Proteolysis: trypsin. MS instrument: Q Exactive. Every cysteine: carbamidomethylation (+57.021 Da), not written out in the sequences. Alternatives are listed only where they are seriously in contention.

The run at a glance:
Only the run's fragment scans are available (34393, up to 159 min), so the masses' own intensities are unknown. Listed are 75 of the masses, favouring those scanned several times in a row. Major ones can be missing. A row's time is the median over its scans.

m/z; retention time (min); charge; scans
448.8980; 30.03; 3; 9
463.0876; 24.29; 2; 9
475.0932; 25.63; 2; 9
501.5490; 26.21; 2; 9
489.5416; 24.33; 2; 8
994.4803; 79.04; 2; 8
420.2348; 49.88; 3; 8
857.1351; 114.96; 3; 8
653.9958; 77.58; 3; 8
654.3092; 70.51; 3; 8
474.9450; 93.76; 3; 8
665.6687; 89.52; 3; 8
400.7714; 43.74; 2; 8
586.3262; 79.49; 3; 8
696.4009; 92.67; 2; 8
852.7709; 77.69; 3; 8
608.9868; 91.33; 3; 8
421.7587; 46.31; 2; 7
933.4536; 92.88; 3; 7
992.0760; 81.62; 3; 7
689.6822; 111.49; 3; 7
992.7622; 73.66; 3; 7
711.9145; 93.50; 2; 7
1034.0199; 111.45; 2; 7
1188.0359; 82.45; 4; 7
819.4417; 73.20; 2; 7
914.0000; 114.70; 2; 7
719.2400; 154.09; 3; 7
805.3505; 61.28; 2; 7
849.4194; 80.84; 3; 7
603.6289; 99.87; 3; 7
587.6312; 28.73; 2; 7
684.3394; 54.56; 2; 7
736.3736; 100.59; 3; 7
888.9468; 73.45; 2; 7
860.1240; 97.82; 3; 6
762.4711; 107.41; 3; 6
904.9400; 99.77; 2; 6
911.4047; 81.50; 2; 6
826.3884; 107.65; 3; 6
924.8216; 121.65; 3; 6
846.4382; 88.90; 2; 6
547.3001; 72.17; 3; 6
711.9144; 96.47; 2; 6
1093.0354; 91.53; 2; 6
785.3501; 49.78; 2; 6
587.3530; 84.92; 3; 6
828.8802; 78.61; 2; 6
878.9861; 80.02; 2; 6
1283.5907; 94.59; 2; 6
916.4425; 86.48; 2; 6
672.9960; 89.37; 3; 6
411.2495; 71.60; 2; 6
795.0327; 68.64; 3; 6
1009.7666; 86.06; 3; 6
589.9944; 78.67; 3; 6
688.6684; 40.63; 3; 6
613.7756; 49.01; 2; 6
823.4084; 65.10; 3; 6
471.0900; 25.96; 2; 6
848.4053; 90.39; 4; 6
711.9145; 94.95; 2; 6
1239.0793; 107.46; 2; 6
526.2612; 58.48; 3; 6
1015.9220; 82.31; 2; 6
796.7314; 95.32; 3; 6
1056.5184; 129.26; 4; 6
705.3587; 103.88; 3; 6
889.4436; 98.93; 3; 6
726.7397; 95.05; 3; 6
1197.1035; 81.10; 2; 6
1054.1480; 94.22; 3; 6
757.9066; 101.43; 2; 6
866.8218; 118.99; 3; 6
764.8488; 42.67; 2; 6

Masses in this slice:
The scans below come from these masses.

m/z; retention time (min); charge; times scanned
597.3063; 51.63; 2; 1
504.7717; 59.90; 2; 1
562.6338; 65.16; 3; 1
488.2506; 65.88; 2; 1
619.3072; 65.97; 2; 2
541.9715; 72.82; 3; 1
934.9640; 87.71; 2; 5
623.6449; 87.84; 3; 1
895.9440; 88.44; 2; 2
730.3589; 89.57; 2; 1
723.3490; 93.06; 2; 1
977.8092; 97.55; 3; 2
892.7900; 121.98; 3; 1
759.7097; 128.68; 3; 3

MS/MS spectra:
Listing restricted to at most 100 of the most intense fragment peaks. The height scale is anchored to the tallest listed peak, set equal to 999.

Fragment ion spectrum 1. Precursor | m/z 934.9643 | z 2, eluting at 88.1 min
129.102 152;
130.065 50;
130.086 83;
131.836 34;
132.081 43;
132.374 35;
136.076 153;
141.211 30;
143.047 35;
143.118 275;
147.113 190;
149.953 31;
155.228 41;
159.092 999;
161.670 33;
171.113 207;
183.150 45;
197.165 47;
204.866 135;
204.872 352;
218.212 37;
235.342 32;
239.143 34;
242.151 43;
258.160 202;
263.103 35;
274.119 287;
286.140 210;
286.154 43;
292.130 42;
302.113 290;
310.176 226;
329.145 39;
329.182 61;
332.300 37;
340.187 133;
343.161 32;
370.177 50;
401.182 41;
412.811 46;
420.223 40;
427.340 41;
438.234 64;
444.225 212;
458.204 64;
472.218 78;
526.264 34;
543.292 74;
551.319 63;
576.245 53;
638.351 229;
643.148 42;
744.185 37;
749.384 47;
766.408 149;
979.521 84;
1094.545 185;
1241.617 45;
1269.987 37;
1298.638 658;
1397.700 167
Explained peaks:
mz,ion
147.113,y1 +K
310.176,y2 +Y
438.234,y3 +Q
551.319,y4 +L
638.351,y5 +S
766.408,y6 +Q
979.521,y8 +NV
1094.545,y9 +D
1241.617,y10 +F
1298.638,y11 +G
1397.700,y12 +V
171.113,b2 +GI
286.140,b3 +D
472.218,b4 +W
129.102,y1-H2O
130.086,y1-NH3
420.223,y3-H2O
749.384,y6-NH3
143.118,a2
444.225,a4
242.151,int(LQ)
258.160,int(WV-CO)
263.103,int(FD)
274.119,int(DW-CO)
286.154,int(WV)
292.130,int(QY)
302.113,int(DW)
329.145,int(DNV)
329.182,int(QSL)
401.182,int(DWV)
458.204,int(DWVG)
136.076,imm(Y)
159.092,imm(W)
Interpretation: GIDWVGFDNVQSLQYK
Estimated confidence: firm
Competing matches: -

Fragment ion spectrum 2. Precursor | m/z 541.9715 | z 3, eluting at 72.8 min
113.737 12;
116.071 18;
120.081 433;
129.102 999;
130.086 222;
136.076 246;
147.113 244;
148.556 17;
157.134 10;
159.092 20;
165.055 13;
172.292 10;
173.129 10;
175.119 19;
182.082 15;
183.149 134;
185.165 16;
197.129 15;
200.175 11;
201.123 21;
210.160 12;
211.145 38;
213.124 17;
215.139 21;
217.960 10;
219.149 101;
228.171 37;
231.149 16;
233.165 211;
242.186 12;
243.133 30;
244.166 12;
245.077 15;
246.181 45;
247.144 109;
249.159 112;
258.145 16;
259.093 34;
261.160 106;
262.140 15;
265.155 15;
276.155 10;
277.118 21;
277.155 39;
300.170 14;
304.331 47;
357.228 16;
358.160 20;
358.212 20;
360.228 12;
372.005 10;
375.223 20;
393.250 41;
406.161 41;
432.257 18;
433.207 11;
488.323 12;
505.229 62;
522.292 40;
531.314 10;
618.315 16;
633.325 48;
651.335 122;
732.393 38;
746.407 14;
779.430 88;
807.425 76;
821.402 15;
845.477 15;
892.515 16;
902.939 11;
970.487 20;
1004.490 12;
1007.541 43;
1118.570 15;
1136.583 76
Explained peaks:
mz,ion
147.113,y1 +K
246.181,y2 +V
393.250,y3 +F
197.129,y3^2
522.292,y4 +E
651.335,y5 +E
779.430,y6 +K
892.515,y7 +L
1007.541,y8 +D
1136.583,y9 +E
228.171,b2 +KV
488.323,b4 +FI
732.393,b6 +ED
845.477,b7 +L
129.102,y1-H2O
130.086,y1-NH3
633.325,y5-H2O
1118.570,y9-H2O
210.160,b2-H2O
211.145,b2-NH3
357.228,b3-H2O
358.212,b3-NH3
200.175,a2
358.160,int(IED)
360.228,int(VFI)
406.161,int(EEF)
505.229,int(FIED)
120.081,imm(F)
Interpretation: KVFIEDLKEEFVK
Estimated confidence: firm
Competing matches: -

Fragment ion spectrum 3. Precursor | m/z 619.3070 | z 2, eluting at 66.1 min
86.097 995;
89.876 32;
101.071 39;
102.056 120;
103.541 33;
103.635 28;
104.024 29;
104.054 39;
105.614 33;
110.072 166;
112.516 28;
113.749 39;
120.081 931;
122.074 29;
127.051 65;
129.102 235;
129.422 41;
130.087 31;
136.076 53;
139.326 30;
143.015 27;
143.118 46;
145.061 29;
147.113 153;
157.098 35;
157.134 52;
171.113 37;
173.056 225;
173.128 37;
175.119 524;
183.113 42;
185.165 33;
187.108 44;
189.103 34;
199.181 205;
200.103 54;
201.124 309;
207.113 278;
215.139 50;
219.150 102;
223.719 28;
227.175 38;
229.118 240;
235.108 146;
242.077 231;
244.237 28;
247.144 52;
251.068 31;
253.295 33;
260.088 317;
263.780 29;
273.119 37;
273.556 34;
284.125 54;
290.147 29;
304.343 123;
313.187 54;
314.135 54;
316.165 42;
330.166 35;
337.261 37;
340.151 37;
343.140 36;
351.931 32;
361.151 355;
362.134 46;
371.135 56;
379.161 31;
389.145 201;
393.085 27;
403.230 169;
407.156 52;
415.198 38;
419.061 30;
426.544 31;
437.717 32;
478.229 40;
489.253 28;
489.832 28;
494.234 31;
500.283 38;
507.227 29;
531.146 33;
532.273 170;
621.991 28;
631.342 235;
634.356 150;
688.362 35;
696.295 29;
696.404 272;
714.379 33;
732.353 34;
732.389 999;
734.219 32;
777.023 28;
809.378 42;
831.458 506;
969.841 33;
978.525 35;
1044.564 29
Explained peaks:
mz,ion
175.119,y1 +R
290.147,y2 +D
403.230,y3 +L
532.273,y4 +E
631.342,y5 +V
732.389,y6 +T
831.458,y7 +V
978.525,y8 +F
173.056,b2 +GD
260.088,b3 +S
407.156,b4 +F
273.119,y2-NH3
714.379,y6-H2O
242.077,b3-H2O
389.145,b4-H2O
145.061,a2
379.161,a4
173.128,int(VT-CO)
183.113,int(VT-H2O)
201.124,int(VT)
207.113,int(SF-CO)
219.150,int(FV-CO)
229.118,int(VE)
235.108,int(SF)
247.144,int(FV)
330.166,int(TVE)
86.097,imm(L/I)
102.056,imm(E)
120.081,imm(F)
Interpretation: GDSFVTVELDR
Estimated confidence: firm
Competing matches: -

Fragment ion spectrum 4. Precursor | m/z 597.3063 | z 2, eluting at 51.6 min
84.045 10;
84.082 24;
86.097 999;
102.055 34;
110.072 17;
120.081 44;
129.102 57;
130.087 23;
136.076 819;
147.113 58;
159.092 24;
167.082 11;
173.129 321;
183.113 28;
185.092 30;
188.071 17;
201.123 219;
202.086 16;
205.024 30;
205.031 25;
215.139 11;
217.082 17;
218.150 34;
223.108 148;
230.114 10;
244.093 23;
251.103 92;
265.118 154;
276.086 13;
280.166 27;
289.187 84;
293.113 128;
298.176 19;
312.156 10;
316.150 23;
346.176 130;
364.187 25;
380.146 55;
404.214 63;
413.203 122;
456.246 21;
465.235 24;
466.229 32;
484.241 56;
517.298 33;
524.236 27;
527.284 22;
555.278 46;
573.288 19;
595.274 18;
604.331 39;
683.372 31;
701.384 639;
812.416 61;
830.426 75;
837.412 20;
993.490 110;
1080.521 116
Explained peaks:
mz,ion
147.113,y1 +K
218.150,y2 +A
289.187,y3 +A
404.214,y4 +D
517.298,y5 +L
604.331,y6 +S
701.384,y7 +P
830.426,y8 +E
993.490,y9 +Y
1080.521,y10 +S
201.123,b2 +IS
364.187,b3 +Y
129.102,y1-H2O
130.087,y1-NH3
683.372,y7-H2O
812.416,y8-H2O
183.113,b2-H2O
346.176,b3-H2O
173.129,a2
167.082,int(PS-H2O)
185.092,int(PS)
223.108,int(SY-CO)
251.103,int(SY)
265.118,int(YE-CO)
280.166,int(PSL-H2O)
293.113,int(YE)
298.176,int(PSL)
316.150,int(SLD)
380.146,int(SYE)
413.203,int(PSLD)
484.241,int(PSLDA)
555.278,int(PSLDAA)
84.045,imm(E-H2O)
84.082,imm(K-NH3)
86.097,imm(L/I)
102.055,imm(E)
136.076,imm(Y)
Interpretation: ISYEPSLDAAK
Estimated confidence: firm
Competing matches: -

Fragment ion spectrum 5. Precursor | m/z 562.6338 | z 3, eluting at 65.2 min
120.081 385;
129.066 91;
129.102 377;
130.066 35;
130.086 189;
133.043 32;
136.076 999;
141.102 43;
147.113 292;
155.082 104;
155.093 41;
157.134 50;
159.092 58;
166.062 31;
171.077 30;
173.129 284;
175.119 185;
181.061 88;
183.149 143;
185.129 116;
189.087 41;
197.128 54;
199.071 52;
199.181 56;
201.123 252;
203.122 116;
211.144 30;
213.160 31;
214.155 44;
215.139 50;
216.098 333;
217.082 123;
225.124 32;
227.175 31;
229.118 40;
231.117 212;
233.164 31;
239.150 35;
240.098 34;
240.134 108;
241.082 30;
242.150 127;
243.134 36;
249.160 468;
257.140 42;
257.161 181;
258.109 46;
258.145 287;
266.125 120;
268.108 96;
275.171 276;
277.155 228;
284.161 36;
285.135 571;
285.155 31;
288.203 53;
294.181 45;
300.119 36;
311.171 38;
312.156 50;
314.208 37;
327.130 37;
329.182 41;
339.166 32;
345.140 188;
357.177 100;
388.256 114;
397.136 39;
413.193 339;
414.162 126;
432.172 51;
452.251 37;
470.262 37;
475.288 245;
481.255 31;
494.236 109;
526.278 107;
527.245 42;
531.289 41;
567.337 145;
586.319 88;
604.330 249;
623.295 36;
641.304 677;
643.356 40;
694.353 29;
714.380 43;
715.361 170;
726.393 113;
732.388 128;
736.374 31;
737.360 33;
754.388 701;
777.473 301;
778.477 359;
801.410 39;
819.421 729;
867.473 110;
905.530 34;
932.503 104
Explained peaks:
mz,ion
147.113,y1 +K
275.171,y2 +Q
388.256,y3 +I
475.288,y4 +S
604.330,y5 +E
732.388,y6 +Q
819.421,y7 +S
932.503,y8 +L
285.135,b2 +FH
413.193,b3 +Q
526.278,b4 +L
641.304,b5 +D
754.388,b6 +I
867.473,b7 +L
129.102,y1-H2O
130.086,y1-NH3
257.161,y2-H2O
258.145,y2-NH3
586.319,y5-H2O
714.380,y6-H2O
715.361,y6-NH3
801.410,y7-H2O
623.295,b5-H2O
736.374,b6-H2O
737.360,b6-NH3
257.140,a2
726.393,a6
173.129,int(LS-CO)
189.087,int(ES-CO)
199.071,int(ES-H2O)
199.181,int(IL-CO)
201.123,int(LS)
214.155,int(QL-CO)
216.098,int(SQ)
217.082,int(ES)
227.175,int(IL)
229.118,int(LD)
240.098,int(QE-H2O)
242.150,int(QL)
258.109,int(QE)
266.125,int(HQ)
311.171,int(LSQ-H2O)
314.208,int(ILS)
327.130,int(SQE-H2O)
329.182,int(LSQ)
345.140,int(SQE)
357.177,int(QLD)
432.172,int(SQES)
470.262,int(QLDI)
494.236,int(HQLD)
120.081,imm(F)
Interpretation: FHQLDILSQESIQK
Estimated confidence: firm
Competing matches: -

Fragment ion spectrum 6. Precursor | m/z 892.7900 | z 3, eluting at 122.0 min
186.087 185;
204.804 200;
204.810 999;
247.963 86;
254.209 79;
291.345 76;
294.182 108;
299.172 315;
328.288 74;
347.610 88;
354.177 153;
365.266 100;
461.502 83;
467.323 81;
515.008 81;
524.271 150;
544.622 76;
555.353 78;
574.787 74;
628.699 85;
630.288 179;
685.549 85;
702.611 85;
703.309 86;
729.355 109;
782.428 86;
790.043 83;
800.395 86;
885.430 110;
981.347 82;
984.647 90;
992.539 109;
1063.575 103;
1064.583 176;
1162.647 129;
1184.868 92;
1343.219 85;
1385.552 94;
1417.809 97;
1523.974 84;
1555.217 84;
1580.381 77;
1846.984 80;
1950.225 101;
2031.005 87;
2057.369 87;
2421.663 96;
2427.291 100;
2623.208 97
Explained peaks:
mz,ion
294.182,y2 +FK
524.271,y4 +TE
992.539,y9
1063.575,y10 +A
1162.647,y11 +V
186.087,b2 +NA
299.172,b3 +I
885.430,b9
354.177,int(PGAGA)
Interpretation: NAIEDGSVVPGAGAFEVAVNAALTEFK
Estimated confidence: good
Competing matches: -

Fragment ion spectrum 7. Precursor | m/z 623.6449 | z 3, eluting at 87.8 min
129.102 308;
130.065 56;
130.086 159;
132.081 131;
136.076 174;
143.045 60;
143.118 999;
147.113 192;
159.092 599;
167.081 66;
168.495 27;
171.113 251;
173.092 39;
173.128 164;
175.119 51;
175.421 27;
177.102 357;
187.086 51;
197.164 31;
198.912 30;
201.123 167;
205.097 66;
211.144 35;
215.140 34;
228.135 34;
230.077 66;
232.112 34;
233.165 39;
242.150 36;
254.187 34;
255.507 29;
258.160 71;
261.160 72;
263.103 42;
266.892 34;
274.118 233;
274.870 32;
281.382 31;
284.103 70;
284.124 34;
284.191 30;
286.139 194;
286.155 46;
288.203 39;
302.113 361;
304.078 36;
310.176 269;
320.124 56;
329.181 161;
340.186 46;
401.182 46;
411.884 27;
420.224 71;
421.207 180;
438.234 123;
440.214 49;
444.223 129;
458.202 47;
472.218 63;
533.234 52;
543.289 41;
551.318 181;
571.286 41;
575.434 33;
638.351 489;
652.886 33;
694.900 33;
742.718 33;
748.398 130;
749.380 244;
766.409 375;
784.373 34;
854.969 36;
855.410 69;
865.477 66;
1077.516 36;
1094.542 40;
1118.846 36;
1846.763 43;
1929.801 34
Same neutral mass as scan 1, at another charge and at about the same time. Shared peaks include that scan's b4, y1, y2, y3, y4, y5, y6 and y9.
Explained peaks:
mz,ion
147.113,y1 +K
310.176,y2 +Y
438.234,y3 +Q
551.318,y4 +L
638.351,y5 +S
766.409,y6 +Q
865.477,y7 +V
1094.542,y9 +DN
171.113,b2 +GI
286.139,b3 +D
472.218,b4 +W
571.286,b5 +V
129.102,y1-H2O
130.086,y1-NH3
420.224,y3-H2O
421.207,y3-NH3
748.398,y6-H2O
749.380,y6-NH3
1077.516,y9-NH3
143.118,a2
444.223,a4
543.289,a5
173.128,int(SL-CO)
177.102,int(GF-CO)
201.123,int(SL)
205.097,int(GF)
228.135,int(VQ)
230.077,int(DN)
242.150,int(LQ)
258.160,int(WV-CO)
263.103,int(FD)
274.118,int(DW-CO)
286.155,int(WV)
302.113,int(DW)
320.124,int(GFD)
329.181,int(QSL)
401.182,int(DWV)
458.202,int(DWVG)
136.076,imm(Y)
159.092,imm(W)
Interpretation: GIDWVGFDNVQSLQYK
Estimated confidence: firm
Competing matches: -

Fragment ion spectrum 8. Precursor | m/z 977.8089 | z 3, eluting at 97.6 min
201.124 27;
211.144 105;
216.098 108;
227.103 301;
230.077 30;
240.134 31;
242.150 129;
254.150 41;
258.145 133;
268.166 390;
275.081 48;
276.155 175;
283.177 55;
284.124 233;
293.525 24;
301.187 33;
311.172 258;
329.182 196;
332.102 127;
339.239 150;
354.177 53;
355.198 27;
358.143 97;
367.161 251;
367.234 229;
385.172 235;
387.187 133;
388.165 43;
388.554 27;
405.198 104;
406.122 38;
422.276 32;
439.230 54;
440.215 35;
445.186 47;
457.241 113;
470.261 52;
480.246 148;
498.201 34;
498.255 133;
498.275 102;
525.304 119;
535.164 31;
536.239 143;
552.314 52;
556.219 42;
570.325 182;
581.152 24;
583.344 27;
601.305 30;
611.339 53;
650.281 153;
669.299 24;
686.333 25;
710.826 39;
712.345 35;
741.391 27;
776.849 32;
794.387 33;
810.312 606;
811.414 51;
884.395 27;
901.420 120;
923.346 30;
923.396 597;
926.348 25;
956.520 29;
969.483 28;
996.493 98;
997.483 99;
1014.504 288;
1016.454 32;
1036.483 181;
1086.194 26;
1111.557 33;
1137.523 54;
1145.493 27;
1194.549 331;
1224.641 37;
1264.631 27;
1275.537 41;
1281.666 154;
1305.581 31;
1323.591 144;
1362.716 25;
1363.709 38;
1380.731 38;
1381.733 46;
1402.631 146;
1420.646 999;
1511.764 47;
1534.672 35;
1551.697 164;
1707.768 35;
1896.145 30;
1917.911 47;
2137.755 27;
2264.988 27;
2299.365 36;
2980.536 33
Explained peaks:
mz,ion
276.155,y2 +EK
405.198,y3 +E
536.239,y4 +M
650.281,y5 +N
810.312,y6 +C
923.396,y7 +I
1036.483,y8 +I
1137.523,y9 +T
1194.549,y10 +G
1323.591,y11 +E
1420.646,y12 +P
710.826,y12^2
1551.697,y13 +M
1707.768,y15 +GV
1917.911,y17 +PI
216.098,b3 +GAS
329.182,b4 +L
457.241,b5 +Q
570.325,b6 +I
741.391,b8 +GN
901.420,b9 +C
1014.504,b10 +L
1111.557,b11 +P
1224.641,b12 +I
1281.666,b13 +G
1380.731,b14 +V
1511.764,b15 +M
258.145,y2-H2O
387.187,y3-H2O
1305.581,y11-H2O
1402.631,y12-H2O
1534.672,y13-NH3
311.172,b4-H2O
439.230,b5-H2O
440.215,b5-NH3
552.314,b6-H2O
884.395,b9-NH3
996.493,b10-H2O
997.483,b10-NH3
1264.631,b13-NH3
1362.716,b14-H2O
1363.709,b14-NH3
301.187,a4
201.124,int(SL)
211.144,int(LP)
227.103,int(PE)
242.150,int(LQ)
268.166,int(PIG)
275.081,int(NC)
284.124,int(PEG)
332.102,int(GNC)
358.143,int(MPE)
367.234,int(PIGV)
385.172,int(PEGT)
388.165,int(NCL)
406.122,int(CNM)
445.186,int(IGNC)
498.255,int(PEGTI)
498.275,int(PIGVM)
535.164,int(CNME)
611.339,int(PEGTII)
1381.733,b14 isotope
Interpretation: GASLQIGNCLPIGVMPEGTIICNMEEK
Estimated confidence: firm
Competing matches: -

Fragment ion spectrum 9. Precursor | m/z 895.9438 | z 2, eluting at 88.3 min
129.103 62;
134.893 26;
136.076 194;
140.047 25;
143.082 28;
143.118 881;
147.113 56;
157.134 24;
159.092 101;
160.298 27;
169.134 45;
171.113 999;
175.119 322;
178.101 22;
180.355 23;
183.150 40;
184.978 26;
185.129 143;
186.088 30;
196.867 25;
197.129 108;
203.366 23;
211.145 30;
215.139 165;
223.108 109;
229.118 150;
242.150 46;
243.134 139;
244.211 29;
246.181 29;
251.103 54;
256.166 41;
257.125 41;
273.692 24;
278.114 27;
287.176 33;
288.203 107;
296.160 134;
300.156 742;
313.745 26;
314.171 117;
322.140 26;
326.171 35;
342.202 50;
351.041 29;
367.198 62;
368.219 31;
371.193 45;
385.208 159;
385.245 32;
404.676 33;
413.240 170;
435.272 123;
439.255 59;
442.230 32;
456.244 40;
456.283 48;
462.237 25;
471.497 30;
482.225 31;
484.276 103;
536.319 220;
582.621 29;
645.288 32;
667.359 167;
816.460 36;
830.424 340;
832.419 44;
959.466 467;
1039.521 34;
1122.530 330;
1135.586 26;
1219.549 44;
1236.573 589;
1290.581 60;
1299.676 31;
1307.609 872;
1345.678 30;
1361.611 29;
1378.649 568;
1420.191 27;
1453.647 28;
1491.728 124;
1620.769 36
Explained peaks:
mz,ion
175.119,y1 +R
288.203,y2 +I
435.272,y3 +F
536.319,y4 +T
667.359,y5 +M
830.424,y6 +Y
959.466,y7 +E
1122.530,y8 +Y
1236.573,y9 +N
1307.609,y10 +A
1378.649,y11 +A
1491.728,y12 +L
1620.769,y13 +E
171.113,b2 +AV
300.156,b3 +E
413.240,b4 +L
484.276,b5 +A
832.419,b8 +ANY
1219.549,y9-NH3
1290.581,y10-NH3
1361.611,y11-NH3
143.118,a2
385.245,a4
456.283,a5
143.082,int(AA)
157.134,int(LA-CO)
185.129,int(LA)
186.088,int(AN)
215.139,int(EL-CO)
229.118,int(VE)
243.134,int(EL)
256.166,int(LAA)
257.125,int(AAN)
278.114,int(NY)
296.160,int(ELA-H2O)
314.171,int(ELA)
342.202,int(VEL)
385.208,int(ELAA)
136.076,imm(Y)
Interpretation: AVELAANYEYMTFIR
Estimated confidence: firm
Competing matches: -

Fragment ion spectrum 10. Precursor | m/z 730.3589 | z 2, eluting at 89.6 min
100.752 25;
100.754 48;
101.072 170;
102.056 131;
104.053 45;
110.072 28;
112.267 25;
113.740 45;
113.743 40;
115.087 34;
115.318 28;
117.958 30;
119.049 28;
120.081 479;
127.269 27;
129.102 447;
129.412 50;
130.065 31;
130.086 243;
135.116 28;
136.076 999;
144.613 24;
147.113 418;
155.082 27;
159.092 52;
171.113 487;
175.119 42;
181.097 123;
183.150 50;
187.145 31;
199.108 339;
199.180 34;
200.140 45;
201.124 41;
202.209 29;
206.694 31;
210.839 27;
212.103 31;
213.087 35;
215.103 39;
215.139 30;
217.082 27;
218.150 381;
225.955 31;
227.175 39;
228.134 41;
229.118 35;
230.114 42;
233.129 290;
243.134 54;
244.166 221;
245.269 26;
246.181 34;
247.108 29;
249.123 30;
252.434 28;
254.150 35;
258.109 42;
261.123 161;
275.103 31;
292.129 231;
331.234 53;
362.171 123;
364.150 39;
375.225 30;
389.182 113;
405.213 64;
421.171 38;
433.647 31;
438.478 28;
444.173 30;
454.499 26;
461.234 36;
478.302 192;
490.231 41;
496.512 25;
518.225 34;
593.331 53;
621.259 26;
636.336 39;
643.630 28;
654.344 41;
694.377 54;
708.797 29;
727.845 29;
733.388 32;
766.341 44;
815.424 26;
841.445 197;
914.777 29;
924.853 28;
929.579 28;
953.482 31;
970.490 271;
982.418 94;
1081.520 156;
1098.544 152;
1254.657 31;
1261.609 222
Explained peaks:
mz,ion
147.113,y1 +K
218.150,y2 +A
331.234,y3 +L
478.302,y4 +F
593.331,y5 +D
694.377,y6 +T
841.445,y7 +F
970.490,y8 +E
1098.544,y9 +Q
1261.609,y10 +Y
199.108,b2 +TP
362.171,b3 +Y
490.231,b4 +Q
766.341,b6 +EF
982.418,b8 +TD
129.102,y1-H2O
130.086,y1-NH3
200.140,y2-H2O
201.124,y2-NH3
1081.520,y9-NH3
181.097,b2-H2O
171.113,a2
217.082,int(TD)
230.114,int(QE-CO)
233.129,int(PY-CO)
249.123,int(FT)
258.109,int(QE)
261.123,int(PY)
292.129,int(YQ)
364.150,int(FTD)
389.182,int(PYQ)
421.171,int(YQE)
518.225,int(PYQE)
101.072,imm(Q)
102.056,imm(E)
120.081,imm(F)
136.076,imm(Y)
Interpretation: TPYQEFTDFLAK
Estimated confidence: firm
Competing matches: -

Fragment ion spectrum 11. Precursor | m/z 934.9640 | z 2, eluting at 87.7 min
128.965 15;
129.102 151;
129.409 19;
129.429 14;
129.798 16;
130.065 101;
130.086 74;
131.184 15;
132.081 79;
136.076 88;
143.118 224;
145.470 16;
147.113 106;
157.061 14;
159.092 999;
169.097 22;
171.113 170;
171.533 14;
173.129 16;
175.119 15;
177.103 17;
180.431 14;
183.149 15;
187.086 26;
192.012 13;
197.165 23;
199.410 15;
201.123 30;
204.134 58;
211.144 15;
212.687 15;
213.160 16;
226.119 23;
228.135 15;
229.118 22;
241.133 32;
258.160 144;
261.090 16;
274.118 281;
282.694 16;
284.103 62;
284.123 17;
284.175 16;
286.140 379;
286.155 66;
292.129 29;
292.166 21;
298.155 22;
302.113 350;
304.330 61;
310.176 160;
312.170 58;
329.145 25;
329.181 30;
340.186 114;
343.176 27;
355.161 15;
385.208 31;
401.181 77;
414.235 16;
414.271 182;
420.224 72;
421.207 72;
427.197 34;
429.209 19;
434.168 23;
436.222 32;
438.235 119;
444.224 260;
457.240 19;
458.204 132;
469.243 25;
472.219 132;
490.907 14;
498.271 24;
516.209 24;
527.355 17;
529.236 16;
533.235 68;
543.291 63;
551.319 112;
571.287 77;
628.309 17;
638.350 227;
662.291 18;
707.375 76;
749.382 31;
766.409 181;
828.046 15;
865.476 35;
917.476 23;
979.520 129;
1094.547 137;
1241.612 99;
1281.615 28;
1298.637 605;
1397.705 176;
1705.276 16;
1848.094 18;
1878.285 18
Same neutral mass as scan 7, in a different charge state and at about the same time. Shared peaks include that scan's y1, y2, y3, y4, y5, y6, y7 and y9.
Explained peaks:
mz,ion
147.113,y1 +K
310.176,y2 +Y
438.235,y3 +Q
551.319,y4 +L
638.350,y5 +S
766.409,y6 +Q
865.476,y7 +V
979.520,y8 +N
1094.547,y9 +D
1241.612,y10 +F
1298.637,y11 +G
1397.705,y12 +V
171.113,b2 +GI
286.140,b3 +D
472.219,b4 +W
571.287,b5 +V
628.309,b6 +G
129.102,y1-H2O
130.086,y1-NH3
292.166,y2-H2O
420.224,y3-H2O
421.207,y3-NH3
749.382,y6-NH3
1281.615,y11-NH3
143.118,a2
444.224,a4
543.291,a5
173.129,int(SL-CO)
201.123,int(SL)
228.135,int(VQ)
229.118,int(ID)
258.160,int(WV-CO)
274.118,int(DW-CO)
286.155,int(WV)
292.129,int(QY)
302.113,int(DW)
329.145,int(DNV)
329.181,int(QSL)
343.176,int(WVG)
401.181,int(DWV)
429.209,int(NVQS)
434.168,int(GFDN)
457.240,int(QSLQ)
458.204,int(DWVG)
136.076,imm(Y)
159.092,imm(W)
Interpretation: GIDWVGFDNVQSLQYK
Estimated confidence: firm
Competing matches: -

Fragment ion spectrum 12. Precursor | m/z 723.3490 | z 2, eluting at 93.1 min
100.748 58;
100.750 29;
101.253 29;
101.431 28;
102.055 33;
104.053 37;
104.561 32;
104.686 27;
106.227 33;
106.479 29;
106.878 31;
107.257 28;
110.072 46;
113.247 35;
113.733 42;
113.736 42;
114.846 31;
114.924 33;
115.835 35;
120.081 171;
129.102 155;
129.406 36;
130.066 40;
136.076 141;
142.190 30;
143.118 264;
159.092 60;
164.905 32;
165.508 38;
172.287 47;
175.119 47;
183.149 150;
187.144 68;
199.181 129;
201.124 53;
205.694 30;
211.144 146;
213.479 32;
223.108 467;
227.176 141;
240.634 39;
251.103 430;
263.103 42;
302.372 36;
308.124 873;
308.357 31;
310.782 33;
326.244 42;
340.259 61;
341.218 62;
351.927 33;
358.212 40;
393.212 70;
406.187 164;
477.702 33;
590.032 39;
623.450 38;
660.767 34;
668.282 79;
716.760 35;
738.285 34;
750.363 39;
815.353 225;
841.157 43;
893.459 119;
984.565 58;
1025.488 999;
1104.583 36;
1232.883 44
Explained peaks:
mz,ion
175.119,y1 +R
406.187,y3 +AC
668.282,y5 +FD
815.353,y6 +F
1025.488,y8 +PL
251.103,b2 +SY
308.124,b3 +G
223.108,a2
183.149,int(IP-CO)
211.144,int(IP)
263.103,int(FD)
358.212,int(PLF)
120.081,imm(F)
136.076,imm(Y)
Interpretation: SYGIPLFFDACR
Estimated confidence: good
Competing matches: -

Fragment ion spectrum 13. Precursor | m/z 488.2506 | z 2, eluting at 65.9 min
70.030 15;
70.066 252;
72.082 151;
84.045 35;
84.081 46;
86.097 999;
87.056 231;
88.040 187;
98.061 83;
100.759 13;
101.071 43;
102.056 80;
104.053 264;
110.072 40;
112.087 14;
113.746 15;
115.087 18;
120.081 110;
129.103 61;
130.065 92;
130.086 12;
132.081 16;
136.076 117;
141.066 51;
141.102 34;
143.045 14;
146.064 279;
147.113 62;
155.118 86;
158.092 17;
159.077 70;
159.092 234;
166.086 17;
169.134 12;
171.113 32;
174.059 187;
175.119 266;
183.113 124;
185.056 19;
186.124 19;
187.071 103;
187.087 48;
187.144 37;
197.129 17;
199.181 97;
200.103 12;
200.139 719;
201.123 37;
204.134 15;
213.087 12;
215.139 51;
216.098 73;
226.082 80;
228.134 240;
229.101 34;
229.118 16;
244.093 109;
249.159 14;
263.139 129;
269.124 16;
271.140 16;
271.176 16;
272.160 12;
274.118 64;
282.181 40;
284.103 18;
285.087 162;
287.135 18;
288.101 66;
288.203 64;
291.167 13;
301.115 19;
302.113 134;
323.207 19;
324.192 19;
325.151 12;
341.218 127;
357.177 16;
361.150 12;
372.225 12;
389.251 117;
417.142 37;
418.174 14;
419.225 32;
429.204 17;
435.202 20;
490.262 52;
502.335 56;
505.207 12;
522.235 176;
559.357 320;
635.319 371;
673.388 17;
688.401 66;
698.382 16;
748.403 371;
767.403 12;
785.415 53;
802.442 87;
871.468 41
Explained peaks:
mz,ion
175.119,y1 +R
288.203,y2 +L
389.251,y3 +T
502.335,y4 +L
559.357,y5 +G
688.401,y6 +E
802.442,y7 +N
174.059,b1 +[+42.0106]-M
288.101,b2 +N
417.142,b3 +E
158.092,y1-NH3
271.176,y2-NH3
372.225,y3-NH3
785.415,y7-NH3
146.064,a1
272.160,int(GLT)
301.115,int(NEG)
84.045,imm(E-H2O)
86.097,imm(L/I)
87.056,imm(N)
102.056,imm(E)
104.053,imm(M)
112.087,imm(R-NH3)
Interpretation: [+42.0106]-MNEGLTLR
Estimated confidence: firm
Competing matches: -

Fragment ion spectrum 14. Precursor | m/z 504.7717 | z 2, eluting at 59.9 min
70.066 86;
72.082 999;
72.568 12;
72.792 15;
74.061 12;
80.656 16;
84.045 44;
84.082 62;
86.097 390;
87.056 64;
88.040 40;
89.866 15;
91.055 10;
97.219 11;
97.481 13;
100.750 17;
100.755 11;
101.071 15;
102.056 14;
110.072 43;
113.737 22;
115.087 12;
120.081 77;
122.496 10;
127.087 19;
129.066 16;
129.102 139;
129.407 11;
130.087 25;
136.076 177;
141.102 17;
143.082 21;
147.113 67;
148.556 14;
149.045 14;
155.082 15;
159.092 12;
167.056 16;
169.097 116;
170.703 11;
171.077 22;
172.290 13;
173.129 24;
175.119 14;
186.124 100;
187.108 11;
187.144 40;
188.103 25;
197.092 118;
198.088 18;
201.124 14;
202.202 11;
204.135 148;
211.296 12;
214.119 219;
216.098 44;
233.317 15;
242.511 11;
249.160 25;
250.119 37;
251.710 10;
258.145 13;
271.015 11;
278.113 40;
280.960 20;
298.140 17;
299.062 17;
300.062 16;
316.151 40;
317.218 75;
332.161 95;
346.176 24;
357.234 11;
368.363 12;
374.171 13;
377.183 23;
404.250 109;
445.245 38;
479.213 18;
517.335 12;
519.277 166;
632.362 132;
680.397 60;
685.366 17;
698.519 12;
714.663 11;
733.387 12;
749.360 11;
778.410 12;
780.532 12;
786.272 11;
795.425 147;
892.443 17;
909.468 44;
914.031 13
Explained peaks:
mz,ion
147.113,y1 +K
204.135,y2 +G
317.218,y3 +L
404.250,y4 +S
519.277,y5 +D
632.362,y6 +L
795.425,y7 +Y
909.468,y8 +N
214.119,b2 +VN
377.183,b3 +Y
129.102,y1-H2O
130.087,y1-NH3
187.108,y2-NH3
892.443,y8-NH3
197.092,b2-NH3
186.124,a2
173.129,int(SL-CO)
201.124,int(SL)
250.119,int(NY-CO)
258.145,int(SLG)
278.113,int(NY)
298.140,int(LDS-H2O)
316.151,int(LDS)
479.213,int(YLDS)
72.082,imm(V)
84.082,imm(K-NH3)
86.097,imm(L/I)
87.056,imm(N)
88.040,imm(D)
136.076,imm(Y)
Interpretation: VNYLDSLGK
Estimated confidence: firm
Competing matches: -

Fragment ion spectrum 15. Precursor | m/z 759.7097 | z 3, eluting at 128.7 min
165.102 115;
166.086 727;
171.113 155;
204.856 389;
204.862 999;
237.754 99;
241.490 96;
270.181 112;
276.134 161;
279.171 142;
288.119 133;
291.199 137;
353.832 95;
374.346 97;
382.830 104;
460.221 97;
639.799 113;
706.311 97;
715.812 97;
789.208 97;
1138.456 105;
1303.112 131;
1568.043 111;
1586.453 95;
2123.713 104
Explained peaks: none
Interpretation: not identified

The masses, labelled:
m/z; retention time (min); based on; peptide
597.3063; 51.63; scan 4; ISYEPSLDAAK
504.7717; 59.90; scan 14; VNYLDSLGK
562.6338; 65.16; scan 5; FHQLDILSQESIQK
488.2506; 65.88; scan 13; [+42.0106]-MNEGLTLR
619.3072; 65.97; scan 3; GDSFVTVELDR
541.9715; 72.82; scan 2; KVFIEDLKEEFVK
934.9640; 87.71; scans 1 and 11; GIDWVGFDNVQSLQYK
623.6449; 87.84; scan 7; GIDWVGFDNVQSLQYK
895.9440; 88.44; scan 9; AVELAANYEYMTFIR
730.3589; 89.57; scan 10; TPYQEFTDFLAK
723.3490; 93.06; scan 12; SYGIPLFFDACR
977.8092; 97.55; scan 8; GASLQIGNCLPIGVMPEGTIICNMEEK
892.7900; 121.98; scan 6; NAIEDGSVVPGAGAFEVAVNAALTEFK
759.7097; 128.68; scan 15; not assigned